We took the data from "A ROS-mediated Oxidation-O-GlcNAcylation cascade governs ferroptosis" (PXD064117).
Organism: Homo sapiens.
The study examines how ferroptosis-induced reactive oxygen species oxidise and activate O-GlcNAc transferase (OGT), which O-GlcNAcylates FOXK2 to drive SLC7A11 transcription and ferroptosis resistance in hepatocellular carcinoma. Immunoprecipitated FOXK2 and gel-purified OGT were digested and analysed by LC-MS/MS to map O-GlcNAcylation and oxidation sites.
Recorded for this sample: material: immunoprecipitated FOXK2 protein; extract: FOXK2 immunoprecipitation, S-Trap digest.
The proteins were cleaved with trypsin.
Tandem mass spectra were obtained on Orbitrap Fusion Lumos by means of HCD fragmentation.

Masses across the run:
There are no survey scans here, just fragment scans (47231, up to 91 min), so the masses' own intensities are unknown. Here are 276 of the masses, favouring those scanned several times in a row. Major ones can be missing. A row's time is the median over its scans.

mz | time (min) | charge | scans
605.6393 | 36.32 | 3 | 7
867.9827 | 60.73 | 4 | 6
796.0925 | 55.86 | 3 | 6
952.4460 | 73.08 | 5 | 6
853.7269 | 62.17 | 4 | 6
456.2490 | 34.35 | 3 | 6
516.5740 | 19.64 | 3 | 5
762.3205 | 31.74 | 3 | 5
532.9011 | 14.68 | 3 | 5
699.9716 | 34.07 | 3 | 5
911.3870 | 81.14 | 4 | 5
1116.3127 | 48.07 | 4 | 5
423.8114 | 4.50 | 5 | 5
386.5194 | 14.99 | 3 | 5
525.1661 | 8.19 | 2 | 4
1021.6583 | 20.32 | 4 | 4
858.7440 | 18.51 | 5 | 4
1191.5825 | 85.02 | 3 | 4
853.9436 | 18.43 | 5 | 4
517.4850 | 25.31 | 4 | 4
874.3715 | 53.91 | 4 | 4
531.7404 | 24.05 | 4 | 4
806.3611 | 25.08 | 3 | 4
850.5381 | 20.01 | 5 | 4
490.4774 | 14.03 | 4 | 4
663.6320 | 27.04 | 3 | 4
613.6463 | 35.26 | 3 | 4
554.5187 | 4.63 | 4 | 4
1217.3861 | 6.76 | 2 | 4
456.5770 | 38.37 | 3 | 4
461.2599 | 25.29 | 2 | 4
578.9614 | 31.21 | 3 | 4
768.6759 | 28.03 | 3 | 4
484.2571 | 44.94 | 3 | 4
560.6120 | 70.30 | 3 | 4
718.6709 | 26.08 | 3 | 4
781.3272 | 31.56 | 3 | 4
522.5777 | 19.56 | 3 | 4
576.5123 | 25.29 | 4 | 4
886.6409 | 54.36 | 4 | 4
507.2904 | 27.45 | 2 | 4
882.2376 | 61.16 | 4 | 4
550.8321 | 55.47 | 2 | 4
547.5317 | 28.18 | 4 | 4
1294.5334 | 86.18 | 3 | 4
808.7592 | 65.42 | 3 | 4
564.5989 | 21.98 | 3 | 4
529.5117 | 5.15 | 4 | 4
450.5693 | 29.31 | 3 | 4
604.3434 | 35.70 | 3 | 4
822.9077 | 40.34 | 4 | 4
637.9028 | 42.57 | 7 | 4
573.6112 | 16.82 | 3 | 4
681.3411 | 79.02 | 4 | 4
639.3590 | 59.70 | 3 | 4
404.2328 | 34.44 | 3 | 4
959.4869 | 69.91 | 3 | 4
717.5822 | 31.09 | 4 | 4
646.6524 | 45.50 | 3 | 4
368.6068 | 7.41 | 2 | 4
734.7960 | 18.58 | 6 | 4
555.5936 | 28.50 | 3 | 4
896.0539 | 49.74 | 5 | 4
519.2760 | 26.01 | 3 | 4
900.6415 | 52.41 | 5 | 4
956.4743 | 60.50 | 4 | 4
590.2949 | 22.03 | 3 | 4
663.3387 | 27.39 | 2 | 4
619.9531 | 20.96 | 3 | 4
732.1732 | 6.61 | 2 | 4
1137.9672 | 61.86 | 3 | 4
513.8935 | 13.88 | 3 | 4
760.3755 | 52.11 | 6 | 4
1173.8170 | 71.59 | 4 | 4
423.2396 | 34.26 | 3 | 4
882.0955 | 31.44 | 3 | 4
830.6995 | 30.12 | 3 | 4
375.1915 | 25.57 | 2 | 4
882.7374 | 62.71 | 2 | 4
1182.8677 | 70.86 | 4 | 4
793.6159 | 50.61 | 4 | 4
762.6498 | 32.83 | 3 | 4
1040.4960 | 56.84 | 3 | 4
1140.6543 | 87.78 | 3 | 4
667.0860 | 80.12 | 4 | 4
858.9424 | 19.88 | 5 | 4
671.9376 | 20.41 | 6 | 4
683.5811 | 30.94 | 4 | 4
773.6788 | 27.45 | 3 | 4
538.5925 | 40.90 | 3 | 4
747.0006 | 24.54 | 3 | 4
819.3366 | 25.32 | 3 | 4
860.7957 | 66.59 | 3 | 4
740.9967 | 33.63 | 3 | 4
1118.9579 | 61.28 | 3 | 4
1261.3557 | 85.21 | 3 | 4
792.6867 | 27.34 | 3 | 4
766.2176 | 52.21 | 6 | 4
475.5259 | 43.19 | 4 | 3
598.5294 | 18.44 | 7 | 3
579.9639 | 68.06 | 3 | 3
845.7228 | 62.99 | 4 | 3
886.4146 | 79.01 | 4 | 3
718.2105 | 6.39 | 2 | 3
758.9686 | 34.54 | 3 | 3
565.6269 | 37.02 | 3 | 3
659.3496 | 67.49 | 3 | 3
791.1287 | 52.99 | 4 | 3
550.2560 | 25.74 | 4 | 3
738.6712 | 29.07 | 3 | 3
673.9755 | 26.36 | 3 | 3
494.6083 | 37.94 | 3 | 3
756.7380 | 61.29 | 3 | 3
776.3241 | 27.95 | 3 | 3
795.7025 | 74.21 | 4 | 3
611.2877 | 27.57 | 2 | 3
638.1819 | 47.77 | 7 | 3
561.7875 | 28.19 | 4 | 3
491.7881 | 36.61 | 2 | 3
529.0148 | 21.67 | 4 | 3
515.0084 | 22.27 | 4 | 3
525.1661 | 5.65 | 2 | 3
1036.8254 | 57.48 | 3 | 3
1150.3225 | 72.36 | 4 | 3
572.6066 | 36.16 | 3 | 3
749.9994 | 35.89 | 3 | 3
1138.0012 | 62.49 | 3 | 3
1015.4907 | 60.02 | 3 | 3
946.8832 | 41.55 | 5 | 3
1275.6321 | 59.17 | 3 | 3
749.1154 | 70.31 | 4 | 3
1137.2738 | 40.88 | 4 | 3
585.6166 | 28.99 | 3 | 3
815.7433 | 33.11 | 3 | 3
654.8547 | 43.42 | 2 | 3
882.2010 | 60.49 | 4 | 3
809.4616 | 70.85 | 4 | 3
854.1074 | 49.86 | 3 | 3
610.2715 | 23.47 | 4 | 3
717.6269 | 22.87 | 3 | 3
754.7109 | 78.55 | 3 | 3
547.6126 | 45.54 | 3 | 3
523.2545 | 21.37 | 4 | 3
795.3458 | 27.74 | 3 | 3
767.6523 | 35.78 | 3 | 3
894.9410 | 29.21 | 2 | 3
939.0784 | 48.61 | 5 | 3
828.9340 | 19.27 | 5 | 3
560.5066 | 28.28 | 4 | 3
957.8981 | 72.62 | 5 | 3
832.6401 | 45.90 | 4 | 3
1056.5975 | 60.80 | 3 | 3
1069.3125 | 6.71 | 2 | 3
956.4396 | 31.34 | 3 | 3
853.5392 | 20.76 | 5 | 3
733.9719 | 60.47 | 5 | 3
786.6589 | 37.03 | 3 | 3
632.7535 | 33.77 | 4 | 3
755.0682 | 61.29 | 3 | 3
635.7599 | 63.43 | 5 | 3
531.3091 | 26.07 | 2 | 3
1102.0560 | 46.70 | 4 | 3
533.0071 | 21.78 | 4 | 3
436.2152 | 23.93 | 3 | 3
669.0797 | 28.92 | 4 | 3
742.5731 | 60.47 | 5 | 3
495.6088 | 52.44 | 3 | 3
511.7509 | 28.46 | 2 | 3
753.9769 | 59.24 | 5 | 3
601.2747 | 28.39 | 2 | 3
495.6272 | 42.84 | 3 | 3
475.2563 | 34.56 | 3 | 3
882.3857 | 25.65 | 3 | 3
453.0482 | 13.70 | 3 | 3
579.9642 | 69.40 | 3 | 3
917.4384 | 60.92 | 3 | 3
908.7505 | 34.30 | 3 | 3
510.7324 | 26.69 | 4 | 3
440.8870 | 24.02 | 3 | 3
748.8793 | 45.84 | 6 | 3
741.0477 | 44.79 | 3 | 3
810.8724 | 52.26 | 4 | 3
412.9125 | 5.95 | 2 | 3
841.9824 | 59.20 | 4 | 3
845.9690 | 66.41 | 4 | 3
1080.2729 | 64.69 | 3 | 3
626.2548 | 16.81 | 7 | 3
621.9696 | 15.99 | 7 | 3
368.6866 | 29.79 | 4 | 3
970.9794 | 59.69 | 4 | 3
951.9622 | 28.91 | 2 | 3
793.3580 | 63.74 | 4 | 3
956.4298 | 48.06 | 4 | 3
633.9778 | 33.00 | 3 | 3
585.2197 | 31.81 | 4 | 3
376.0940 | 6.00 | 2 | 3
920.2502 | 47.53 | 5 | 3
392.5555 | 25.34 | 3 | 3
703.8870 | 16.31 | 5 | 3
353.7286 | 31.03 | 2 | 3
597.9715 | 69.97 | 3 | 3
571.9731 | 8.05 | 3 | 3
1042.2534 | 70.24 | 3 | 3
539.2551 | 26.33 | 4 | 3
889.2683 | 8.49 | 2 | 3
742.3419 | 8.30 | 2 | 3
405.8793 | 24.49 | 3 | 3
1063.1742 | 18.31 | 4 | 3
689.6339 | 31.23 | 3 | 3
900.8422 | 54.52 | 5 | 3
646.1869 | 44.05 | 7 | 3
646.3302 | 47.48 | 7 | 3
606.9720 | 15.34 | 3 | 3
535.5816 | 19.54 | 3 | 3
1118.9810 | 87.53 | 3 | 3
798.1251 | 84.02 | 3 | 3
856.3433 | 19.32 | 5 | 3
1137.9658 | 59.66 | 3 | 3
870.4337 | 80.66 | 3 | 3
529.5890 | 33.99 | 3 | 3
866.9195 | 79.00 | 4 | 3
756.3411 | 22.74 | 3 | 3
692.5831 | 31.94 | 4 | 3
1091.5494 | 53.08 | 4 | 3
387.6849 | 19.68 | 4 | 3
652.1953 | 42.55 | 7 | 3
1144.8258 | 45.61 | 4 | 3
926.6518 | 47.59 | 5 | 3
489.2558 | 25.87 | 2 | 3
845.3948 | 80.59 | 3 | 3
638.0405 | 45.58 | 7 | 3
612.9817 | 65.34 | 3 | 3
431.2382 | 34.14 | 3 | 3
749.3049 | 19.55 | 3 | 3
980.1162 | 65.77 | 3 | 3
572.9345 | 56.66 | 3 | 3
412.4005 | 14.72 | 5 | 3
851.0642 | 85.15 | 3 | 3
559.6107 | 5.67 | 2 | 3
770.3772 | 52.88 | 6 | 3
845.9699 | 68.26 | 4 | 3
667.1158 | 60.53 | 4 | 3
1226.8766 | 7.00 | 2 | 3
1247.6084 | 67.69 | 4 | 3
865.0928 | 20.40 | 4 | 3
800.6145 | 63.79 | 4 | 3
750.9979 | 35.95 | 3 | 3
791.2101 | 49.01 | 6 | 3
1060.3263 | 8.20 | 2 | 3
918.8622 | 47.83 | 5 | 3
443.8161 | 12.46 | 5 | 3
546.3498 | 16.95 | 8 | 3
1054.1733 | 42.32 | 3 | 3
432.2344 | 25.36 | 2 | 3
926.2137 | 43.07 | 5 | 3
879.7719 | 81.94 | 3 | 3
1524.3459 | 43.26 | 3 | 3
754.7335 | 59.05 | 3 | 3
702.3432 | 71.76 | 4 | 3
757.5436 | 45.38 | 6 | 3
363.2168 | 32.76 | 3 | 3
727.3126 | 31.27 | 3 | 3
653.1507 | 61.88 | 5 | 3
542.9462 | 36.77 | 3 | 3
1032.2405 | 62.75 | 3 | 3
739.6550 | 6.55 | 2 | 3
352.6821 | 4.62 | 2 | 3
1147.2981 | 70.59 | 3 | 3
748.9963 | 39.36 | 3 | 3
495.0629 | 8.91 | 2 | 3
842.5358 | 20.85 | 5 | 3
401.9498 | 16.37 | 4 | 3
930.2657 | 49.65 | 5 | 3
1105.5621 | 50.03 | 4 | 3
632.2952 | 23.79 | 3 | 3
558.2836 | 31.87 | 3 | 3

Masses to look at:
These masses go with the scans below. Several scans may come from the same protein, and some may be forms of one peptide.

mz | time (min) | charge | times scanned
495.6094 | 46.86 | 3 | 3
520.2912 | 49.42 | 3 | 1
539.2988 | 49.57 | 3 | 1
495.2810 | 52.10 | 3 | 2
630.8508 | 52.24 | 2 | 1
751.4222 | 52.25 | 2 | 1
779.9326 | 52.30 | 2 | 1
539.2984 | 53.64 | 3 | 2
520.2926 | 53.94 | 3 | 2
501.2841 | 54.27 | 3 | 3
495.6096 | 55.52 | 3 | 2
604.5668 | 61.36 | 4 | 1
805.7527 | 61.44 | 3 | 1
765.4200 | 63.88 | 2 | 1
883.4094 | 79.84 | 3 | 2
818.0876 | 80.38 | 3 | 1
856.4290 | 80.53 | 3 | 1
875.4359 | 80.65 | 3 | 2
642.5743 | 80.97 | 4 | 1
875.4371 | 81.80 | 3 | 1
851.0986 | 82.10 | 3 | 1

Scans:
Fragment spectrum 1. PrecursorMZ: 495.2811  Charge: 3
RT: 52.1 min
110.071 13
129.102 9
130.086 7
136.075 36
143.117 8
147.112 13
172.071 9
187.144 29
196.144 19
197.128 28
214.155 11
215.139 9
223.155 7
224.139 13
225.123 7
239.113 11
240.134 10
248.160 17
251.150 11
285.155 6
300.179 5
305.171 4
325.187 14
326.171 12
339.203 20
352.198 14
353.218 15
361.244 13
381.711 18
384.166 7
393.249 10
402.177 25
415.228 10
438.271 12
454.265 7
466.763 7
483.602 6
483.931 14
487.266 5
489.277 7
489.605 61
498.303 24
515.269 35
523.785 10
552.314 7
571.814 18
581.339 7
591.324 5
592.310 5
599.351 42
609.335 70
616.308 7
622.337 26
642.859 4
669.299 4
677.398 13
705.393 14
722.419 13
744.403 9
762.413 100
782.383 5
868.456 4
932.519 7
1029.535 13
Proposed peptide: QLT(-18.01)LNGIYTHITK
Match confidence: 0.65
Other possibilities: -
Protein: Forkhead box protein K2 (FOXK2, Q01167), if the peptide is right
Peak assignments: [(147.112, "y1"), (248.160, "y2"), (361.244, "y3"), (498.303, "y4"), (599.351, "y5"), (300.179, "y5^2+"), (762.413, "y6"), (381.711, "y6^2+"), (932.519, "y8"), (466.763, "y8^2+"), (523.785, "y9^2+"), (325.187, "b3"), (438.271, "b4"), (552.314, "b5"), (609.335, "b6"), (722.419, "b7"), (129.102, "y1-H2O"), (130.086, "y1-NH3"), (581.339, "y5-H2O"), (744.403, "y6-H2O"), (1029.535, "y9-NH3"), (515.269, "y9-NH3^2+"), (571.814, "y10-NH3^2+"), (224.139, "b2-H2O"), (225.123, "b2-NH3"), (591.324, "b6-H2O"), (592.310, "b6-NH3"), (705.393, "b7-NH3"), (868.456, "b8-NH3"), (214.155, "a2"), (489.277, "parent-H2O^3+"), (489.605, "parent-NH3^3+"), (172.071, "int NG"), (187.144, "int IT-CO"), (197.128, "int LT(-18.01)"), (215.139, "int IT"), (223.155, "int HI-CO"), (239.113, "int TH"), (251.150, "int HI"), (285.155, "int LNG"), (352.198, "int THI"), (384.166, "int YTH-H2O"), (402.177, "int YTH"), (110.071, "H immonium"), (136.075, "Y immonium")]

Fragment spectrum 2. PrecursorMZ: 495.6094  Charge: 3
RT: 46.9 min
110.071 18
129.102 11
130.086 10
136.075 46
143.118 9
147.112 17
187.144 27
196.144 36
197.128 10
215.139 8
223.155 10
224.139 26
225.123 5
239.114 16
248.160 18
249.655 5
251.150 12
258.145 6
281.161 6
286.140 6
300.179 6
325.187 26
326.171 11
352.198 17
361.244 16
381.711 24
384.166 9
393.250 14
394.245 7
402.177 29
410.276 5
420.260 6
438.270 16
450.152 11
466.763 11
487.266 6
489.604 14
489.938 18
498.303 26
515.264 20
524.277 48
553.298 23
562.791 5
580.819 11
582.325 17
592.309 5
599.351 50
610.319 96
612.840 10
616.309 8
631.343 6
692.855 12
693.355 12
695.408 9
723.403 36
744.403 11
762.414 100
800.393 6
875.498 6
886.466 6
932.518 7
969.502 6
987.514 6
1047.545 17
Proposed peptide: (-17.03)-QLTLNGIYTHITK
Match confidence: 0.99
Other possibilities: -
Protein: Forkhead box protein K2 (FOXK2, Q01167)
Peak assignments: [(147.112, "y1"), (248.160, "y2"), (361.244, "y3"), (498.303, "y4"), (249.655, "y4^2+"), (599.351, "y5"), (300.179, "y5^2+"), (762.414, "y6"), (381.711, "y6^2+"), (875.498, "y7"), (932.518, "y8"), (466.763, "y8^2+"), (225.123, "b2"), (326.171, "b3"), (553.298, "b5"), (610.319, "b6"), (723.403, "b7"), (886.466, "b8"), (987.514, "b9"), (562.791, "b10^2+"), (129.102, "y1-H2O"), (130.086, "y1-NH3"), (582.325, "y5-NH3"), (744.403, "y6-H2O"), (592.309, "b6-H2O"), (969.502, "b9-H2O"), (197.128, "a2"), (695.408, "a7"), (489.604, "parent-H2O^3+"), (187.144, "int LT-CO"), (215.139, "int LT"), (223.155, "int HI-CO"), (239.114, "int TH"), (251.150, "int HI"), (352.198, "int THI"), (384.166, "int YTH-H2O"), (402.177, "int YTH"), (515.264, "int IYTH"), (110.071, "H immonium"), (136.075, "Y immonium"), (489.938, "parent-H2O^3+ M+1")]

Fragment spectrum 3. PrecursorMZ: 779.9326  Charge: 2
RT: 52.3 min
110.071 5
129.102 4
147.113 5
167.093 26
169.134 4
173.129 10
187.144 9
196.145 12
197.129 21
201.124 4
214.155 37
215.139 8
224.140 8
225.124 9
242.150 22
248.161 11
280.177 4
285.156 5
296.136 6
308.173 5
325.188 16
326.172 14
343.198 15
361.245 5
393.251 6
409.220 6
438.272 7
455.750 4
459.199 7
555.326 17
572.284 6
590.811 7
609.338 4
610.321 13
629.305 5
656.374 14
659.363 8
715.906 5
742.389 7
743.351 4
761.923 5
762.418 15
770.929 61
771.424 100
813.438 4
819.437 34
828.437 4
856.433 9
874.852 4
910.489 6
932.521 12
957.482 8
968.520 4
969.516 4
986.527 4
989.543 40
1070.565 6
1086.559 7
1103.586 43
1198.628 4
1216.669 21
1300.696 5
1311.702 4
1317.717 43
Relative to scan 2, this peptide measures about 74.04 Da heavier. Recurring here: scan 2's y1, y2 and y3.
Proposed peptide: QLTLNGIYTH(+57.02)ITK
Match confidence: 0.90
Other possibilities: -
Protein: Forkhead box protein K2 (FOXK2, Q01167)
Peak assignments: [(147.113, "y1"), (248.161, "y2"), (361.245, "y3"), (555.326, "y4"), (656.374, "y5"), (819.437, "y6"), (932.521, "y7"), (989.543, "y8"), (1103.586, "y9"), (1216.669, "y10"), (1317.717, "y11"), (659.363, "y11^2+"), (715.906, "y12^2+"), (242.150, "b2"), (343.198, "b3"), (1198.628, "b10"), (1311.702, "b11"), (129.102, "y1-H2O"), (1086.559, "y9-NH3"), (1300.696, "y11-NH3"), (224.140, "b2-H2O"), (225.124, "b2-NH3"), (325.188, "b3-H2O"), (326.172, "b3-NH3"), (438.272, "b4-H2O"), (609.338, "b6-H2O"), (610.321, "b6-NH3"), (986.527, "b9-H2O"), (590.811, "b10-H2O^2+"), (214.155, "a2"), (770.929, "parent-H2O^2+"), (771.424, "parent-NH3^2+"), (187.144, "int LT-CO"), (197.129, "int LT-H2O"), (215.139, "int LT"), (280.177, "int H(+57.02)I-CO"), (285.156, "int LNG"), (296.136, "int TH(+57.02)"), (308.173, "int H(+57.02)I"), (409.220, "int TH(+57.02)I"), (459.199, "int YTH(+57.02)"), (572.284, "int IYTH(+57.02)"), (110.071, "H immonium")]

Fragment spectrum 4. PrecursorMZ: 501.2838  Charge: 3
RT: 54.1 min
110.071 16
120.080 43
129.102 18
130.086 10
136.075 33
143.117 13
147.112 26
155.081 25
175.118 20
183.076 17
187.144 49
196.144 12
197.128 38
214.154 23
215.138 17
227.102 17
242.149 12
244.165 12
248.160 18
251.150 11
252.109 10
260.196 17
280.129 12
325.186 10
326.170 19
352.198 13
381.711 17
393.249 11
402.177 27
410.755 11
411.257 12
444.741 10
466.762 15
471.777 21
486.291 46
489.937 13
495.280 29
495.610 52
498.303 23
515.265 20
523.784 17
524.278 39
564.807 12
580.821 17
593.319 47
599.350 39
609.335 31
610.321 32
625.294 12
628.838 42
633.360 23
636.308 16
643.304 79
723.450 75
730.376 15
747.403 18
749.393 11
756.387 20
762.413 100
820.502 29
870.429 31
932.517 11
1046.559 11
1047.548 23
Against scan 3, the neutral mass is about 57.02 Da lighter. Recurring here: scan 3's b2, y1 and y2. Moved by the same mass: scan 3's y4 to 498.303, y5 to 599.350, y6 to 762.413, y8 to 932.517, y9 to 1046.559.
Proposed peptide: QLTLNGIYTHITK
Match confidence: 0.99
Other possibilities: -
Protein: Forkhead box protein K2 (FOXK2, Q01167)
Peak assignments: [(147.112, "y1"), (248.160, "y2"), (498.303, "y4"), (599.350, "y5"), (762.413, "y6"), (381.711, "y6^2+"), (932.517, "y8"), (466.762, "y8^2+"), (1046.559, "y9"), (523.784, "y9^2+"), (242.149, "b2"), (129.102, "y1-H2O"), (130.086, "y1-NH3"), (515.265, "y9-NH3^2+"), (325.186, "b3-H2O"), (326.170, "b3-NH3"), (609.335, "b6-H2O"), (610.321, "b6-NH3"), (214.154, "a2"), (495.280, "parent-H2O^3+"), (495.610, "parent-NH3^3+"), (352.198, "int THI"), (402.177, "int YTH"), (110.071, "H immonium"), (136.075, "Y immonium")]

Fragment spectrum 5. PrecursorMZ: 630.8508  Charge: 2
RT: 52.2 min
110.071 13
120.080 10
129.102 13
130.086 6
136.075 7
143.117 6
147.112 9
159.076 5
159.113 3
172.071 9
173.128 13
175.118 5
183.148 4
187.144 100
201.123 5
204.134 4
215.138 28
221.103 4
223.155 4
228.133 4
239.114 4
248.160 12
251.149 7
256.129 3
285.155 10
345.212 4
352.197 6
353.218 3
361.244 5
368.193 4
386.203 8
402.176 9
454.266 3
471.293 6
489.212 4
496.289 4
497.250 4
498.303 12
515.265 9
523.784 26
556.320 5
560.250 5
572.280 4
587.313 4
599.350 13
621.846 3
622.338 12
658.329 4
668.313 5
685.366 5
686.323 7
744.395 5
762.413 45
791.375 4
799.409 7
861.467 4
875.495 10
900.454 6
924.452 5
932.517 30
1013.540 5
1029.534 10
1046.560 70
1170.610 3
Compared with scan 4, the neutral mass is about 241.14 Da lighter. The peaks in common include that scan's y1, y2, y4, y5, y6, y8, y9 and y9^2+.
Proposed peptide: TLNGIYTHITK
Match confidence: 0.99
Other possibilities: -
Protein: Forkhead box protein K2 (FOXK2, Q01167)
Peak assignments: [(147.112, "y1"), (248.160, "y2"), (361.244, "y3"), (498.303, "y4"), (599.350, "y5"), (762.413, "y6"), (875.495, "y7"), (932.517, "y8"), (1046.560, "y9"), (523.784, "y9^2+"), (215.138, "b2"), (386.203, "b4"), (900.454, "b8"), (1013.540, "b9"), (129.102, "y1-H2O"), (130.086, "y1-NH3"), (744.395, "y6-H2O"), (1029.534, "y9-NH3"), (368.193, "b4-H2O"), (187.144, "a2"), (621.846, "parent-H2O^2+"), (622.338, "parent-NH3^2+"), (172.071, "int NG"), (221.103, "int TH-H2O"), (223.155, "int HI-CO"), (228.133, "int LN"), (239.114, "int TH"), (251.149, "int HI"), (285.155, "int LNG"), (352.197, "int THI"), (402.176, "int YTH"), (110.071, "H immonium"), (136.075, "Y immonium")]

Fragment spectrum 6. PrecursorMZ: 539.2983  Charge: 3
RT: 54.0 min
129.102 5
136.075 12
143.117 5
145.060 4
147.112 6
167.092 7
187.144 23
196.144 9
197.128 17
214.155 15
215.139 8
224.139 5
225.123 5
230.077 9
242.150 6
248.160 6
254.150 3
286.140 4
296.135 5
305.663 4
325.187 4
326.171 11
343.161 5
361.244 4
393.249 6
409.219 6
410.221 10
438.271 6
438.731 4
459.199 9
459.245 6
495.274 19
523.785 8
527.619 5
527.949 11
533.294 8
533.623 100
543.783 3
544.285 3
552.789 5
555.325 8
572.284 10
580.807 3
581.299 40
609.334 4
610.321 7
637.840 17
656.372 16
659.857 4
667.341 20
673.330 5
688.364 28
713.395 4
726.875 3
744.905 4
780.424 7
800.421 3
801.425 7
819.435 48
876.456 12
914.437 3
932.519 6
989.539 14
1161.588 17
Compared with scan 3, the neutral mass is about 57.02 Da heavier. The peaks in common include that scan's b2. Moved by the same mass: that scan's y5 to 713.395 (y6 here), y6 to 876.456 (y7 here), y7 to 989.539 (y8 here).
Proposed peptide: QLTLNGIYTHITKN
Match confidence: 0.90
Other possibilities: -
Protein: Forkhead box protein K2 (FOXK2, Q01167)
Peak assignments: [(713.395, "y6"), (876.456, "y7"), (438.731, "y7^2+"), (989.539, "y8"), (495.274, "y8^2+"), (523.785, "y9^2+"), (580.807, "y10^2+"), (242.150, "b2"), (224.139, "b2-H2O"), (225.123, "b2-NH3"), (325.187, "b3-H2O"), (326.171, "b3-NH3"), (438.271, "b4-H2O"), (609.334, "b6-H2O"), (610.321, "b6-NH3"), (214.155, "a2"), (533.294, "parent-H2O^3+"), (533.623, "parent-NH3^3+"), (136.075, "Y immonium")]

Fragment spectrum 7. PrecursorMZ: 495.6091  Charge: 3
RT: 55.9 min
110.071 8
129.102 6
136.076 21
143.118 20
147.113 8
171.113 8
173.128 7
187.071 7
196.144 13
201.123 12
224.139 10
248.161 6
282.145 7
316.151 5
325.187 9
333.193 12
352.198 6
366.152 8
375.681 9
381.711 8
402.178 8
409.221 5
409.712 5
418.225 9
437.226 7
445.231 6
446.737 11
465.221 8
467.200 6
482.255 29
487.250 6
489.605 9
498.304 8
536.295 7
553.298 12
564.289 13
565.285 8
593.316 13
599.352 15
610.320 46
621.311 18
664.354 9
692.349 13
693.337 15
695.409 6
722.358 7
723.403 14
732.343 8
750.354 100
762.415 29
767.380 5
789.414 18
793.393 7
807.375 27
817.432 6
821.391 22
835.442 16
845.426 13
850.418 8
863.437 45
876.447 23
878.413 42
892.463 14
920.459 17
The same precursor as scan 2, but 9 min later. Recurring here: scan 2's b6, b7, y1, y2, y4, y5, y6 and y6^2+.
Proposed peptide: (-17.03)-QLTLNGIYTHITK
Match confidence: 0.99
Other possibilities: -
Protein: Forkhead box protein K2 (FOXK2, Q01167)
Peak assignments: [(147.113, "y1"), (248.161, "y2"), (498.304, "y4"), (599.352, "y5"), (762.415, "y6"), (381.711, "y6^2+"), (553.298, "b5"), (610.320, "b6"), (723.403, "b7"), (129.102, "y1-H2O"), (695.409, "a7"), (489.605, "parent-H2O^3+"), (352.198, "int THI"), (402.178, "int YTH"), (110.071, "H immonium"), (136.076, "Y immonium")]

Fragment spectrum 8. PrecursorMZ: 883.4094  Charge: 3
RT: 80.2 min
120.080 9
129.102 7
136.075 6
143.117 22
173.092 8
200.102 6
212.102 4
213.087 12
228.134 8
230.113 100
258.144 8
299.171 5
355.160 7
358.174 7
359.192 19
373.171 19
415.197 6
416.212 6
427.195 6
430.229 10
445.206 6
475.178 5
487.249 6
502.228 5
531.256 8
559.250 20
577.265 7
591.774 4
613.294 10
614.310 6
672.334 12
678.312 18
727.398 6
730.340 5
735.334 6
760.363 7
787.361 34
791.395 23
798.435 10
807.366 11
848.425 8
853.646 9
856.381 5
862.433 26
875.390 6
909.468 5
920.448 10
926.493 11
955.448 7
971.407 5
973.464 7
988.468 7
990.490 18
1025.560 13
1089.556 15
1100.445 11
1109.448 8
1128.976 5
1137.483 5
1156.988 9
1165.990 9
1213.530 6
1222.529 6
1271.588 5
Proposed peptide: DDS(+79.97)KPPYSYAQ(+0.98)LIVQAITM(+15.99)APDK
Match confidence: 0.60
Other possibilities: DDSKPPYS(+79.97)YAQLIVQAITM(+15.99)APDK isolated at M+1, 0.10; DDSKPPYSY(+79.97)AQLIVQAITM(+15.99)APDK isolated at M+1, 0.10; DDSKPPY(+79.97)SYAQLIVQAITM(+15.99)APDK isolated at M+1, 0.05
Protein: Forkhead box protein K2 (FOXK2, Q01167)
Peak assignments under the best match: [(359.192, "y3"), (430.229, "y4"), (577.265, "y5"), (678.312, "y6"), (791.395, "y7"), (862.433, "y8"), (990.490, "y9"), (1089.556, "y10"), (129.102, "y1-H2O"), (559.250, "y5-H2O"), (614.310, "y6-CH4SO"), (727.398, "y7-CH4SO"), (798.435, "y8-CH4SO"), (926.493, "y9-CH4SO"), (973.464, "y9-NH3"), (1025.560, "y10-CH4SO"), (299.171, "int VQA"), (358.174, "int PPY"), (445.206, "int PPYS"), (136.075, "Y immonium")]

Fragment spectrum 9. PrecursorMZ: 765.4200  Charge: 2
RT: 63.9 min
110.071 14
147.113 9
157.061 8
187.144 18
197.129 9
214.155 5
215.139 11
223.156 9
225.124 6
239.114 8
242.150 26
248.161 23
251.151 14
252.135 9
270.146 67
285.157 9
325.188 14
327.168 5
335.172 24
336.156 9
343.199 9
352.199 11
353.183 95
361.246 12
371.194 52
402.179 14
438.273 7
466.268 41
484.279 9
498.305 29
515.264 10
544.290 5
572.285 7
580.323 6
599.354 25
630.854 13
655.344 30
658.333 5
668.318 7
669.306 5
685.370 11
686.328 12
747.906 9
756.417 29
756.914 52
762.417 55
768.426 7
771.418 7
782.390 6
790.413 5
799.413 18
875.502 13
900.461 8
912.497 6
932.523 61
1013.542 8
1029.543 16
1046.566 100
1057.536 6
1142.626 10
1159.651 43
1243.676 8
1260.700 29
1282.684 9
Relative to scan 4, this peptide measures about 28.00 Da heavier. Shared peaks include that scan's y1, y2, y4, y5, y6, y8 and y9. Shifted by that mass: scan 4's b2 to 270.146.
Proposed peptide: (+27.99)-QLTLNGIYTHITK
Match confidence: 0.90
Other possibilities: -
Protein: Forkhead box protein K2 (FOXK2, Q01167)
Peak assignments: [(147.113, "y1"), (248.161, "y2"), (361.246, "y3"), (498.305, "y4"), (599.354, "y5"), (762.417, "y6"), (875.502, "y7"), (932.523, "y8"), (1046.566, "y9"), (1159.651, "y10"), (1260.700, "y11"), (630.854, "y11^2+"), (157.061, "b1"), (270.146, "b2"), (371.194, "b3"), (484.279, "b4"), (655.344, "b6"), (768.426, "b7"), (1282.684, "b11"), (1029.543, "y9-NH3"), (1142.626, "y10-NH3"), (1243.676, "y11-NH3"), (252.135, "b2-H2O"), (353.183, "b3-H2O"), (466.268, "b4-H2O"), (242.150, "a2"), (343.199, "a3"), (756.417, "parent-H2O^2+"), (756.914, "parent-NH3^2+"), (187.144, "int LT-CO"), (197.129, "int LT-H2O"), (215.139, "int LT"), (223.156, "int HI-CO"), (239.114, "int TH"), (251.151, "int HI"), (285.157, "int LNG"), (352.199, "int THI"), (402.179, "int YTH"), (515.264, "int IYTH"), (110.071, "H immonium")]

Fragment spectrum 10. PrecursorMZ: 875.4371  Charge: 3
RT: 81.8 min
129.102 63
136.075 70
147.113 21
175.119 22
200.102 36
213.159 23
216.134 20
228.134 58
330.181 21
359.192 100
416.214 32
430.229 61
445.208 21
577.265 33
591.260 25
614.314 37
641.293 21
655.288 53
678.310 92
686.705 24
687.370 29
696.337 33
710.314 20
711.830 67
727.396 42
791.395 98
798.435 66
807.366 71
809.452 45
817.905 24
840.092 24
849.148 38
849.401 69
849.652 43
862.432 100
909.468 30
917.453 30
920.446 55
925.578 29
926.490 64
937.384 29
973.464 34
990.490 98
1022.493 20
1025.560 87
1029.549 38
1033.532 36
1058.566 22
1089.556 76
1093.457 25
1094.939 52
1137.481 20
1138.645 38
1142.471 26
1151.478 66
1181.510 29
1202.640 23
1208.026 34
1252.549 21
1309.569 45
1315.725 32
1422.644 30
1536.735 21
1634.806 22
Proposed peptide: DD(+57.02)SKPPYSYAQLIVQAITM(+15.99)APDK
Match confidence: 0.30
Other possibilities: D(+57.02)DSKPPYSYAQLIVQAITM(+15.99)APDK, 0.30; DDSK(+57.02)PPYSYAQLIVQAITM(+15.99)APDK, 0.10
Protein: Forkhead box protein K2 (FOXK2, Q01167), if the peptide is right
Peak assignments under the best match: [(147.113, "y1"), (359.192, "y3"), (430.229, "y4"), (577.265, "y5"), (678.310, "y6"), (791.395, "y7"), (862.432, "y8"), (990.490, "y9"), (1089.556, "y10"), (1202.640, "y11"), (1315.725, "y12"), (1181.510, "b10"), (591.260, "b10^2+"), (1309.569, "b11"), (655.288, "b11^2+"), (1422.644, "b12"), (711.830, "b12^2+"), (1634.806, "b14"), (817.905, "b14^2+"), (917.453, "b16^2+"), (129.102, "y1-H2O"), (614.314, "y6-CH4SO"), (727.396, "y7-CH4SO"), (798.435, "y8-CH4SO"), (926.490, "y9-CH4SO"), (973.464, "y9-NH3"), (1025.560, "y10-CH4SO"), (1138.645, "y11-CH4SO"), (200.102, "int AQ"), (213.159, "int IV"), (216.134, "int SK"), (228.134, "int VQ"), (445.208, "int PPYS"), (710.314, "int PYSYAQ"), (136.075, "Y immonium")]

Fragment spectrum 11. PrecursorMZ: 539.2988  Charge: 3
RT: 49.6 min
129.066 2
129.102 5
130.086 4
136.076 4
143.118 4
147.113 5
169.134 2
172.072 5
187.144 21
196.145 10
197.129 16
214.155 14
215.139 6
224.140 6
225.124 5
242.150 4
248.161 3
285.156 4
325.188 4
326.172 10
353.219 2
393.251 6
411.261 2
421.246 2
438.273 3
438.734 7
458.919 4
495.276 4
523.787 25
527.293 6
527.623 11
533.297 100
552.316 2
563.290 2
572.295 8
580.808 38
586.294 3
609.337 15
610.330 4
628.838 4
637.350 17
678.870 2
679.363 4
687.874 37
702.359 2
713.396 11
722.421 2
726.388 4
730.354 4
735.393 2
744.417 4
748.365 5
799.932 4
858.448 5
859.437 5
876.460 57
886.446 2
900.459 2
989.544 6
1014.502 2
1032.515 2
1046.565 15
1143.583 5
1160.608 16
The same precursor as scan 6, but 4 min earlier. Shared peaks include that scan's b2, y6, y7, y7^2+, y8, y8^2+, y9^2+ and y10^2+.
Proposed peptide: QLTLNGIYTHITKN
Match confidence: 0.99
Other possibilities: -
Protein: Forkhead box protein K2 (FOXK2, Q01167)
Peak assignments: [(713.396, "y6"), (876.460, "y7"), (438.734, "y7^2+"), (989.544, "y8"), (495.276, "y8^2+"), (1046.565, "y9"), (523.787, "y9^2+"), (1160.608, "y10"), (580.808, "y10^2+"), (637.350, "y11^2+"), (687.874, "y12^2+"), (458.919, "y12^3+"), (744.417, "y13^2+"), (242.150, "b2"), (858.448, "y7-H2O"), (859.437, "y7-NH3"), (1143.583, "y10-NH3"), (572.295, "y10-NH3^2+"), (628.838, "y11-NH3^2+"), (678.870, "y12-H2O^2+"), (679.363, "y12-NH3^2+"), (224.140, "b2-H2O"), (225.124, "b2-NH3"), (325.188, "b3-H2O"), (326.172, "b3-NH3"), (438.273, "b4-H2O"), (552.316, "b5-H2O"), (609.337, "b6-H2O"), (722.421, "b7-H2O"), (214.155, "a2"), (533.297, "parent-H2O^3+"), (172.072, "int NG"), (187.144, "int LT-CO"), (197.129, "int LT-H2O"), (215.139, "int LT"), (285.156, "int LNG"), (136.076, "Y immonium")]

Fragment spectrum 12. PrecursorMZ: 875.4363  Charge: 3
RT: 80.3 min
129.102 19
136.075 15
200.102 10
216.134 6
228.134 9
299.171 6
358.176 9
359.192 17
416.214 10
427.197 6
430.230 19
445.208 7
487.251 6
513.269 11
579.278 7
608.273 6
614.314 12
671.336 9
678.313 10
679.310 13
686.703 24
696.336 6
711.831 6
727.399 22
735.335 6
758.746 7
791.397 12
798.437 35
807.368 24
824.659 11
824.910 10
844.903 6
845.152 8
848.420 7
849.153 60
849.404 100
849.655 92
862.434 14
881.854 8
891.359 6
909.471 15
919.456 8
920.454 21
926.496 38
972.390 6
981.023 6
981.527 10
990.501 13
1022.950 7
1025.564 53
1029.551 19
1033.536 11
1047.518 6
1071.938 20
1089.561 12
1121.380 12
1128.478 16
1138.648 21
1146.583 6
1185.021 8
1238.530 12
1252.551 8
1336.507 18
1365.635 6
Proposed peptide: no peptide assigned

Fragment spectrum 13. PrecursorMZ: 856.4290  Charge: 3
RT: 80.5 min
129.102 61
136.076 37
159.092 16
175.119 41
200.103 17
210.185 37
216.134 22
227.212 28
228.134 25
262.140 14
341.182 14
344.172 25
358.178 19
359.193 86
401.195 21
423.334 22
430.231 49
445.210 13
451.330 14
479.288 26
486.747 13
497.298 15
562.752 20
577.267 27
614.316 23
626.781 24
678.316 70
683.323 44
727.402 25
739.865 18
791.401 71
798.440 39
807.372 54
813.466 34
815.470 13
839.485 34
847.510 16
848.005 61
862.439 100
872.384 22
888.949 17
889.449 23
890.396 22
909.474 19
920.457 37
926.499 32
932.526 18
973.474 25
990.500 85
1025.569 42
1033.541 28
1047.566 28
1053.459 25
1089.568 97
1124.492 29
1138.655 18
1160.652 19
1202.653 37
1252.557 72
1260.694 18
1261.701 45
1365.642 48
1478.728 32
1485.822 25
Proposed peptide: DDSKPPYSYAQLIVQAITM(+15.99)APDK
Match confidence: 0.99
Other possibilities: -
Protein: Forkhead box protein K2 (FOXK2, Q01167)
Peak assignments: [(262.140, "y2"), (359.193, "y3"), (430.231, "y4"), (577.267, "y5"), (678.316, "y6"), (791.401, "y7"), (862.439, "y8"), (990.500, "y9"), (1089.568, "y10"), (1202.653, "y11"), (890.396, "b8"), (1053.459, "b9"), (1124.492, "b10"), (562.752, "b10^2+"), (1252.557, "b11"), (626.781, "b11^2+"), (1365.642, "b12"), (683.323, "b12^2+"), (1478.728, "b13"), (739.865, "b13^2+"), (888.949, "b16^2+"), (129.102, "y1-H2O"), (341.182, "y3-H2O"), (614.316, "y6-CH4SO"), (727.402, "y7-CH4SO"), (798.440, "y8-CH4SO"), (926.499, "y9-CH4SO"), (973.474, "y9-NH3"), (486.747, "y9-H2O^2+"), (1025.569, "y10-CH4SO"), (1138.655, "y11-CH4SO"), (872.384, "b8-H2O"), (200.103, "int AQ"), (216.134, "int SK"), (228.134, "int VQ"), (358.178, "int PPY"), (445.210, "int PPYS"), (136.076, "Y immonium"), (889.449, "b16^2+ M+1")]

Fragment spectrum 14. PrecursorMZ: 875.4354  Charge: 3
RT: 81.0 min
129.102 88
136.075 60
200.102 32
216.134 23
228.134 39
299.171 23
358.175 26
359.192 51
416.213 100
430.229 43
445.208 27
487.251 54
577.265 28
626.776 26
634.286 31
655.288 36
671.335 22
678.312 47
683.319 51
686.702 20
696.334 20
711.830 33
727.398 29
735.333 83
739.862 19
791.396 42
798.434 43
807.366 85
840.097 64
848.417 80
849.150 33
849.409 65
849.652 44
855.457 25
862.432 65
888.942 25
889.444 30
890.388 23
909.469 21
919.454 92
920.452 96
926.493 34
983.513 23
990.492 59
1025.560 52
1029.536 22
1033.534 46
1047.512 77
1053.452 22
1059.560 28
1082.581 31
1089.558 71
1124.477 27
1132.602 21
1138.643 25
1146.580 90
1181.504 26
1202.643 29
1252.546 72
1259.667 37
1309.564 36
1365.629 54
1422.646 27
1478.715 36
Against scan 13, the neutral mass is about 57.02 Da heavier. Recurring here: scan 13's b9, b11, b11^2+, b12, b12^2+, b13, b13^2+ and b16^2+. Shifted by that mass: scan 13's y3 to 416.213, y4 to 487.251, y5 to 634.286, y6 to 735.333, y7 to 848.417.
Proposed peptide: DDSKPPYSYAQLIVQAITM(+15.99)APD(+57.02)K
Match confidence: 0.70
Other possibilities: -
Protein: Forkhead box protein K2 (FOXK2, Q01167), if the peptide is right
Peak assignments: [(416.213, "y3"), (487.251, "y4"), (634.286, "y5"), (735.333, "y6"), (848.417, "y7"), (919.454, "y8"), (1047.512, "y9"), (1146.580, "y10"), (1259.667, "y11"), (890.388, "b8"), (1053.452, "b9"), (1252.546, "b11"), (626.776, "b11^2+"), (1365.629, "b12"), (683.319, "b12^2+"), (1478.715, "b13"), (739.862, "b13^2+"), (888.942, "b16^2+"), (129.102, "y1-H2O"), (671.335, "y6-CH4SO"), (855.457, "y8-CH4SO"), (983.513, "y9-CH4SO"), (1082.581, "y10-CH4SO"), (299.171, "int VQA"), (358.175, "int PPY"), (445.208, "int PPYS"), (136.075, "Y immonium"), (889.444, "b16^2+ M+1"), (920.452, "y8 M+1")]

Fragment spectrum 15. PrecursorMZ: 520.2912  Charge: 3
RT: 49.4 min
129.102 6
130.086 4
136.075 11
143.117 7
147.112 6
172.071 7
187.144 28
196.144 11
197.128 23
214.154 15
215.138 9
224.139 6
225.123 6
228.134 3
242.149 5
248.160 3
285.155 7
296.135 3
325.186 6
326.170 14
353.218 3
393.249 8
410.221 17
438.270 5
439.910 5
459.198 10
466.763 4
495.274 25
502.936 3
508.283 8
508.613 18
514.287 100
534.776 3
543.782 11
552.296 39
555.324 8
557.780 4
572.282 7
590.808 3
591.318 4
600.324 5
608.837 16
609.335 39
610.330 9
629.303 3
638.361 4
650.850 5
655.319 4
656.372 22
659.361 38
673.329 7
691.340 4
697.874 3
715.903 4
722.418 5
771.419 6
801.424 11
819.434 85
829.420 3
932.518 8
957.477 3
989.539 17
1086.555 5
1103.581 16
Same neutral mass as scan 3, in a different charge state, but 3 min earlier. The peaks in common include that scan's y4, y5, y6, y7, y8, y9, y11^2+ and y12^2+.
Proposed peptide: QLTLNGIYTH(+57.02)ITK
Match confidence: 0.75
Other possibilities: -
Protein: Forkhead box protein K2 (FOXK2, Q01167), if the peptide is right
Peak assignments: [(147.112, "y1"), (248.160, "y2"), (555.324, "y4"), (656.372, "y5"), (819.434, "y6"), (410.221, "y6^2+"), (932.518, "y7"), (466.763, "y7^2+"), (989.539, "y8"), (495.274, "y8^2+"), (1103.581, "y9"), (552.296, "y9^2+"), (608.837, "y10^2+"), (659.361, "y11^2+"), (439.910, "y11^3+"), (715.903, "y12^2+"), (242.149, "b2"), (129.102, "y1-H2O"), (130.086, "y1-NH3"), (638.361, "y5-H2O"), (801.424, "y6-H2O"), (1086.555, "y9-NH3"), (543.782, "y9-NH3^2+"), (600.324, "y10-NH3^2+"), (650.850, "y11-NH3^2+"), (224.139, "b2-H2O"), (225.123, "b2-NH3"), (325.186, "b3-H2O"), (326.170, "b3-NH3"), (438.270, "b4-H2O"), (609.335, "b6-H2O"), (722.418, "b7-H2O"), (590.808, "b10-H2O^2+"), (697.874, "b12-H2O^2+"), (214.154, "a2"), (514.287, "parent-H2O^3+"), (172.071, "int NG"), (187.144, "int LT-CO"), (197.128, "int LT-H2O"), (215.138, "int LT"), (228.134, "int LN"), (285.155, "int LNG"), (296.135, "int TH(+57.02)"), (459.198, "int YTH(+57.02)"), (572.282, "int IYTH(+57.02)"), (136.075, "Y immonium")]

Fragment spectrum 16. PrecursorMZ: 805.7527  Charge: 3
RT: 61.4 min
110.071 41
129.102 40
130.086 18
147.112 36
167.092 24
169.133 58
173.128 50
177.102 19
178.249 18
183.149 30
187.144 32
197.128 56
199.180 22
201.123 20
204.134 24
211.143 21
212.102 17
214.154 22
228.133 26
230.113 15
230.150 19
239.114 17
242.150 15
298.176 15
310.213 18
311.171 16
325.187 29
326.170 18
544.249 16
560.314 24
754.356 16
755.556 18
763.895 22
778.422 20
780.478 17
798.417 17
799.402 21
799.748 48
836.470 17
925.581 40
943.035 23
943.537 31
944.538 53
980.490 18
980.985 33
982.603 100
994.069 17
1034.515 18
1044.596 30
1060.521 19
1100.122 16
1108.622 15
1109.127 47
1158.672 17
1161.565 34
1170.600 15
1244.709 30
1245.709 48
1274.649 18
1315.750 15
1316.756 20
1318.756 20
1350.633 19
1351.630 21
Proposed peptide: QLTLNGIYTHITK(+57.02)NYPYYR
Match confidence: 0.35
Other possibilities: -
Protein: Forkhead box protein K2 (FOXK2, Q01167), if the peptide is right
Peak assignments: [(1060.521, "y7"), (1161.565, "y8"), (1274.649, "y9"), (980.490, "y15^2+"), (242.150, "b2"), (325.187, "b3-H2O"), (326.170, "b3-NH3"), (214.154, "a2"), (799.748, "parent-H2O^3+"), (110.071, "H immonium"), (980.985, "y15^2+ M+1")]

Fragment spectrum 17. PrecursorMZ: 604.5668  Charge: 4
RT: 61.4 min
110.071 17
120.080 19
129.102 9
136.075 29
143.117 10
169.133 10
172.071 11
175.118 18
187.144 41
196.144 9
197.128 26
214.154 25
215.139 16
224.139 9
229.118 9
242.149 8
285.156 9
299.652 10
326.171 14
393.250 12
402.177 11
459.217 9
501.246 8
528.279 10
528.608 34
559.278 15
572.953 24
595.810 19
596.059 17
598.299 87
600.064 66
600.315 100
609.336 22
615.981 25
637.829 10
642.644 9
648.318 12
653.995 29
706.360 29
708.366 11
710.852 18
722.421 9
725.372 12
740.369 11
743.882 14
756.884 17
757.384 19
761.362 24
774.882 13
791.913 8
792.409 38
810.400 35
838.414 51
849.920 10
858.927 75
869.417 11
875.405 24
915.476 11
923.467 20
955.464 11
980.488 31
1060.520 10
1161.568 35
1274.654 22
Relative to scan 11, the neutral mass is about 799.36 Da heavier. The peaks in common include that scan's b2. Shifted by that mass, divided by the ion's charge: scan 11's y7^2+ to 838.414 (y12^2+ here), y9^2+ to 923.467 (y14^2+ here), y10^2+ to 980.488 (y15^2+ here), y12^3+ to 725.372 (y17^3+ here).
Proposed peptide: QLTLNGIYTHITK(+57.02)NYPYYR
Match confidence: 0.90
Other possibilities: -
Protein: Forkhead box protein K2 (FOXK2, Q01167)
Peak assignments: [(175.118, "y1"), (501.246, "y3"), (598.299, "y4"), (299.652, "y4^2+"), (761.362, "y5"), (875.405, "y6"), (1060.520, "y7"), (1161.568, "y8"), (1274.654, "y9"), (637.829, "y9^2+"), (706.360, "y10^2+"), (756.884, "y11^2+"), (838.414, "y12^2+"), (559.278, "y12^3+"), (923.467, "y14^2+"), (615.981, "y14^3+"), (980.488, "y15^2+"), (653.995, "y15^3+"), (725.372, "y17^3+"), (242.149, "b2"), (224.139, "b2-H2O"), (326.171, "b3-NH3"), (609.336, "b6-H2O"), (722.421, "b7-H2O"), (214.154, "a2"), (600.064, "parent-H2O^4+"), (600.315, "parent-NH3^4+"), (172.071, "int NG"), (187.144, "int LT-CO"), (197.128, "int LT-H2O"), (215.139, "int LT"), (285.156, "int LNG"), (402.177, "int YTH"), (110.071, "H immonium"), (136.075, "Y immonium"), (757.384, "y11^2+ M+1")]

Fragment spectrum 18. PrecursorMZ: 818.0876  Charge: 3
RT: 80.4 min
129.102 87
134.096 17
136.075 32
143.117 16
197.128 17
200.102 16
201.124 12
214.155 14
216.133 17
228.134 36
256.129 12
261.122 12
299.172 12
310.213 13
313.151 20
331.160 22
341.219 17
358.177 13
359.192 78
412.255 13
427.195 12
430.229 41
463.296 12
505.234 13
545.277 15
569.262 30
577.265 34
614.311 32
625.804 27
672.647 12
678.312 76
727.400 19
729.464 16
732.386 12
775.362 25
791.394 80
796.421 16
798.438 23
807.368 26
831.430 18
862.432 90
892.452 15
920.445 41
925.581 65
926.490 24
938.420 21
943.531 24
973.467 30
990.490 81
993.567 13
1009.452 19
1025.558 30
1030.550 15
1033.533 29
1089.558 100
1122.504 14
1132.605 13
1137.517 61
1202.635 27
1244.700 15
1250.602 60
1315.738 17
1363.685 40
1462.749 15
Against scan 13, this peptide measures about 115.02 Da lighter. Shared peaks include that scan's y4, y5, y6, y7, y8, y9, y10 and y11. Shifted by that mass, divided by the ion's charge: scan 13's b8 to 775.362 (b7 here), b9 to 938.420 (b8 here), b10 to 1009.452 (b9 here), b10^2+ to 505.234 (b9^2+ here), b11 to 1137.517 (b10 here).
Proposed peptide: DSKPPYSYAQLIVQAITM(+15.99)APDK
Match confidence: 0.99
Other possibilities: -
Protein: Forkhead box protein K2 (FOXK2, Q01167)
Peak assignments: [(359.192, "y3"), (430.229, "y4"), (577.265, "y5"), (678.312, "y6"), (791.394, "y7"), (862.432, "y8"), (990.490, "y9"), (1089.558, "y10"), (545.277, "y10^2+"), (1202.635, "y11"), (331.160, "b3"), (775.362, "b7"), (938.420, "b8"), (1009.452, "b9"), (505.234, "b9^2+"), (1137.517, "b10"), (569.262, "b10^2+"), (1250.602, "b11"), (625.804, "b11^2+"), (1363.685, "b12"), (1462.749, "b13"), (831.430, "b15^2+"), (129.102, "y1-H2O"), (614.311, "y6-CH4SO"), (727.400, "y7-CH4SO"), (798.438, "y8-CH4SO"), (926.490, "y9-CH4SO"), (973.467, "y9-NH3"), (1025.558, "y10-CH4SO"), (313.151, "b3-H2O"), (200.102, "int AQ"), (216.133, "int SK"), (228.134, "int VQ"), (261.122, "int PY"), (299.172, "int VQA"), (341.219, "int IVQ"), (358.177, "int PPY"), (412.255, "int IVQA"), (136.075, "Y immonium")]

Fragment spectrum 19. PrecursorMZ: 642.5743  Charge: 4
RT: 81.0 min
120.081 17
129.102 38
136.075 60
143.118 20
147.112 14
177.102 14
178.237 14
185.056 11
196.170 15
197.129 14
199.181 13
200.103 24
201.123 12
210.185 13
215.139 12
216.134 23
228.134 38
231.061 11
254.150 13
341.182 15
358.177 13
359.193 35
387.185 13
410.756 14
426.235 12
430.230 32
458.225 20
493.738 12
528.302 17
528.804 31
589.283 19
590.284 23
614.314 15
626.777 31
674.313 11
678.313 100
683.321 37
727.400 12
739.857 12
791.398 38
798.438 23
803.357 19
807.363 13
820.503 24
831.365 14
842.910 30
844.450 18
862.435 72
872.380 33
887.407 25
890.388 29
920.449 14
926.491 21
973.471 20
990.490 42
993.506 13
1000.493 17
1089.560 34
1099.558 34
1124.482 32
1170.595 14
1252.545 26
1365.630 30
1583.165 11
Same neutral mass as scan 13, in a different charge state and at about the same time. The peaks in common include scan 13's b13^2+, y3, y4, y6, y7, y8, y9 and y10.
Proposed peptide: DDSKPPYSYAQLIVQAITM(+15.99)APDK
Match confidence: 0.99
Other possibilities: -
Protein: Forkhead box protein K2 (FOXK2, Q01167)
Peak assignments: [(147.112, "y1"), (359.193, "y3"), (430.230, "y4"), (678.313, "y6"), (791.398, "y7"), (862.435, "y8"), (990.490, "y9"), (1089.560, "y10"), (231.061, "b2"), (803.357, "b7"), (890.388, "b8"), (1124.482, "b10"), (1252.545, "b11"), (626.777, "b11^2+"), (1365.630, "b12"), (683.321, "b12^2+"), (739.857, "b13^2+"), (129.102, "y1-H2O"), (341.182, "y3-H2O"), (614.314, "y6-CH4SO"), (727.400, "y7-CH4SO"), (798.438, "y8-CH4SO"), (926.491, "y9-CH4SO"), (973.471, "y9-NH3"), (872.380, "b8-H2O"), (674.313, "b12-H2O^2+"), (197.129, "int IT-H2O"), (200.103, "int AQ"), (215.139, "int IT"), (216.134, "int SK"), (228.134, "int VQ"), (358.177, "int PPY"), (136.075, "Y immonium")]

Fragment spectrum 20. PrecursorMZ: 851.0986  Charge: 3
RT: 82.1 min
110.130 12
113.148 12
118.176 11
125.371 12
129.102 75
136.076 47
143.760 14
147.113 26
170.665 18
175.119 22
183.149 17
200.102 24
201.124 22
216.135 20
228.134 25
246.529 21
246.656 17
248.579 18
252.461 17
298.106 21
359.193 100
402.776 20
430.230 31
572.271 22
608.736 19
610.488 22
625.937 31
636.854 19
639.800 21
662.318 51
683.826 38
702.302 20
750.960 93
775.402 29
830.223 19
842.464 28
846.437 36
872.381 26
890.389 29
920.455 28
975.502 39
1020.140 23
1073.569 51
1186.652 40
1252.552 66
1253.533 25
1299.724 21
Against scan 13, this peptide measures about 15.99 Da lighter. The peaks in common include that scan's b8, b11, y3 and y4. Moved by the same mass: that scan's y6 to 662.318, y7 to 775.402, y8 to 846.437, y10 to 1073.569, y11 to 1186.652.
Proposed peptide: DDSKPPYSYAQLIVQAITMAPDK
Match confidence: 0.90
Other possibilities: -
Protein: Forkhead box protein K2 (FOXK2, Q01167)
Peak assignments: [(147.113, "y1"), (359.193, "y3"), (430.230, "y4"), (662.318, "y6"), (775.402, "y7"), (846.437, "y8"), (1073.569, "y10"), (1186.652, "y11"), (1299.724, "y12"), (890.389, "b8"), (1252.552, "b11"), (129.102, "y1-H2O"), (872.381, "b8-H2O"), (136.076, "Y immonium")]

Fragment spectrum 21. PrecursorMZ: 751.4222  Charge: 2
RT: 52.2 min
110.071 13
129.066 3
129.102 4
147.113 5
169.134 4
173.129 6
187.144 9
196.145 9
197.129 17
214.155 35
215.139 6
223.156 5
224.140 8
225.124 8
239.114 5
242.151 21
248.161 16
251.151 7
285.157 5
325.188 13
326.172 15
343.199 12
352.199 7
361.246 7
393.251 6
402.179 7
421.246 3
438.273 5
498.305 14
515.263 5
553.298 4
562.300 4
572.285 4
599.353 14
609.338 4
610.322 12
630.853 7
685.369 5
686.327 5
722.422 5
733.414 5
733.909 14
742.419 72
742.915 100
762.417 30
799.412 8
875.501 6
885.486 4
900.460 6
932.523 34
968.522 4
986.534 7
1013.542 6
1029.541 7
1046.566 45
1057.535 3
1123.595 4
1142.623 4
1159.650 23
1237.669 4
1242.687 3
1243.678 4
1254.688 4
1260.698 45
Same neutral mass as scan 4, at another charge, but 2 min earlier. The peaks in common include that scan's b2, y1, y2, y4, y5, y6, y8 and y9.
Proposed peptide: QLTLNGIYTHITK
Match confidence: 0.99
Other possibilities: -
Protein: Forkhead box protein K2 (FOXK2, Q01167)
Peak assignments: [(147.113, "y1"), (248.161, "y2"), (361.246, "y3"), (498.305, "y4"), (599.353, "y5"), (762.417, "y6"), (875.501, "y7"), (932.523, "y8"), (1046.566, "y9"), (1159.650, "y10"), (1260.698, "y11"), (630.853, "y11^2+"), (242.151, "b2"), (343.199, "b3"), (1254.688, "b11"), (129.102, "y1-H2O"), (1029.541, "y9-NH3"), (1142.623, "y10-NH3"), (1242.687, "y11-H2O"), (1243.678, "y11-NH3"), (224.140, "b2-H2O"), (225.124, "b2-NH3"), (325.188, "b3-H2O"), (326.172, "b3-NH3"), (438.273, "b4-H2O"), (553.298, "b5-NH3"), (609.338, "b6-H2O"), (610.322, "b6-NH3"), (722.422, "b7-H2O"), (885.486, "b8-H2O"), (986.534, "b9-H2O"), (1123.595, "b10-H2O"), (562.300, "b10-H2O^2+"), (1237.669, "b11-NH3"), (214.155, "a2"), (742.419, "parent-H2O^2+"), (742.915, "parent-NH3^2+"), (187.144, "int LT-CO"), (197.129, "int LT-H2O"), (215.139, "int LT"), (223.156, "int HI-CO"), (239.114, "int TH"), (251.151, "int HI"), (285.157, "int LNG"), (352.199, "int THI"), (402.179, "int YTH"), (515.263, "int IYTH"), (110.071, "H immonium")]

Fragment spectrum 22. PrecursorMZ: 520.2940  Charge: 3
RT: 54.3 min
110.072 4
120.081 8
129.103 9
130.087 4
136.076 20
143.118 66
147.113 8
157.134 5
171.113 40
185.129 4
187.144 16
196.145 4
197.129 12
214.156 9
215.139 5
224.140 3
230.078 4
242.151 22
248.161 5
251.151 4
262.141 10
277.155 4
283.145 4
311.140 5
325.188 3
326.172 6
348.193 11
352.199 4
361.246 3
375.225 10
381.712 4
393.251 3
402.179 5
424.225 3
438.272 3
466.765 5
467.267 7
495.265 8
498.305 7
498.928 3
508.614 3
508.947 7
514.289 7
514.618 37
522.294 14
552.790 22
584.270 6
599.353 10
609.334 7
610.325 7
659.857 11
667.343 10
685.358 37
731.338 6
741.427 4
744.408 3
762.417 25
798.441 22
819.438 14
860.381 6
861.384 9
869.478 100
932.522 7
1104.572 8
Proposed peptide: not identified

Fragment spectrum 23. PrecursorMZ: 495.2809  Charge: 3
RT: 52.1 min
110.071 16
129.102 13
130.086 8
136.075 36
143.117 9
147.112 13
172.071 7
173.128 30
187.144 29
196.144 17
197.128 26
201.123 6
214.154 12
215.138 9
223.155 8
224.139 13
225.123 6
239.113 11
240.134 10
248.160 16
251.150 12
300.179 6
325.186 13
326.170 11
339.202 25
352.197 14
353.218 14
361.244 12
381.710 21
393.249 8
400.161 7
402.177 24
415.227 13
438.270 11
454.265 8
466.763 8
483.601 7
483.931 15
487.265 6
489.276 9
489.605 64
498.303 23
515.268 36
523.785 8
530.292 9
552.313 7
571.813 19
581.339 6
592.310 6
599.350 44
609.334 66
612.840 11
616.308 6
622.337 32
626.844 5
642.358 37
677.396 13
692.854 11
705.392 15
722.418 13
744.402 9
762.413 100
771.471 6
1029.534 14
Relative to scan 4, this peptide measures about 18.01 Da lighter. The peaks in common include that scan's y1, y2, y4, y5, y6, y6^2+, y8^2+ and y9^2+.
Proposed peptide: QLT(-18.01)LNGIYTHITK
Match confidence: 0.65
Other possibilities: -
Protein: Forkhead box protein K2 (FOXK2, Q01167), if the peptide is right
Peak assignments: [(147.112, "y1"), (248.160, "y2"), (361.244, "y3"), (498.303, "y4"), (599.350, "y5"), (300.179, "y5^2+"), (762.413, "y6"), (381.710, "y6^2+"), (466.763, "y8^2+"), (523.785, "y9^2+"), (325.186, "b3"), (438.270, "b4"), (552.313, "b5"), (609.334, "b6"), (722.418, "b7"), (129.102, "y1-H2O"), (130.086, "y1-NH3"), (581.339, "y5-H2O"), (744.402, "y6-H2O"), (1029.534, "y9-NH3"), (515.268, "y9-NH3^2+"), (571.813, "y10-NH3^2+"), (612.840, "y11-H2O^2+"), (224.139, "b2-H2O"), (225.123, "b2-NH3"), (592.310, "b6-NH3"), (705.392, "b7-NH3"), (214.154, "a2"), (489.276, "parent-H2O^3+"), (489.605, "parent-NH3^3+"), (172.071, "int NG"), (187.144, "int IT-CO"), (197.128, "int LT(-18.01)"), (215.138, "int IT"), (223.155, "int HI-CO"), (239.113, "int TH"), (251.150, "int HI"), (352.197, "int THI"), (402.177, "int YTH"), (110.071, "H immonium"), (136.075, "Y immonium")]

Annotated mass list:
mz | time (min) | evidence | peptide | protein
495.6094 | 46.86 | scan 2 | (-17.03)-QLTLNGIYTHITK | FOXK2
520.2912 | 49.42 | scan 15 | QLTLNGIYTH(+57.02)ITK (uncertain) | FOXK2, if the peptide is right
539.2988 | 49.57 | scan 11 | QLTLNGIYTHITKN | FOXK2
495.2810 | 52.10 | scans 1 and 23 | QLT(-18.01)LNGIYTHITK (uncertain) | FOXK2, if the peptide is right
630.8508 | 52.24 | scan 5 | TLNGIYTHITK | FOXK2
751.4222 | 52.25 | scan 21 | QLTLNGIYTHITK | FOXK2
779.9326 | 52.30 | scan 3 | QLTLNGIYTH(+57.02)ITK | FOXK2
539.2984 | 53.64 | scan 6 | QLTLNGIYTHITKN | FOXK2
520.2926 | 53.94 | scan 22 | no label | -
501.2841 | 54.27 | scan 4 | QLTLNGIYTHITK | FOXK2
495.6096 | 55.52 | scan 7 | (-17.03)-QLTLNGIYTHITK | FOXK2
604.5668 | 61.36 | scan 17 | QLTLNGIYTHITK(+57.02)NYPYYR | FOXK2
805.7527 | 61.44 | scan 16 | QLTLNGIYTHITK(+57.02)NYPYYR (only a guess) | FOXK2, if the peptide is right
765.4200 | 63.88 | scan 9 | (+27.99)-QLTLNGIYTHITK | FOXK2
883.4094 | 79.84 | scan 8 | DDS(+79.97)KPPYSYAQ(+0.98)LIVQAITM(+15.99)APDK (modification uncertain) | FOXK2
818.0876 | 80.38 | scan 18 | DSKPPYSYAQLIVQAITM(+15.99)APDK | FOXK2
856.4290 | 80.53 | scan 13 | DDSKPPYSYAQLIVQAITM(+15.99)APDK | FOXK2
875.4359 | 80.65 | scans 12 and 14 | DDSKPPYSYAQLIVQAITM(+15.99)APD(+57.02)K (uncertain) | FOXK2, if the peptide is right
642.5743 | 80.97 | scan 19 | DDSKPPYSYAQLIVQAITM(+15.99)APDK | FOXK2
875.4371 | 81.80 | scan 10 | DD(+57.02)SKPPYSYAQLIVQAITM(+15.99)APDK (only a guess) | FOXK2, if the peptide is right
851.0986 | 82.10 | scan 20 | DDSKPPYSYAQLIVQAITMAPDK | FOXK2

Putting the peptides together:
- Scans 2, 3, 4, 5, 6, 7, 8, 9, 11, 13, 17, 18, 19, 20 and 21: 6 peptides of Forkhead box protein K2 (FOXK2, Q01167). These scans cover residues 255-296 of its 660 residues. Scans 1, 10, 14, 15, 16 and 23 may belong here too.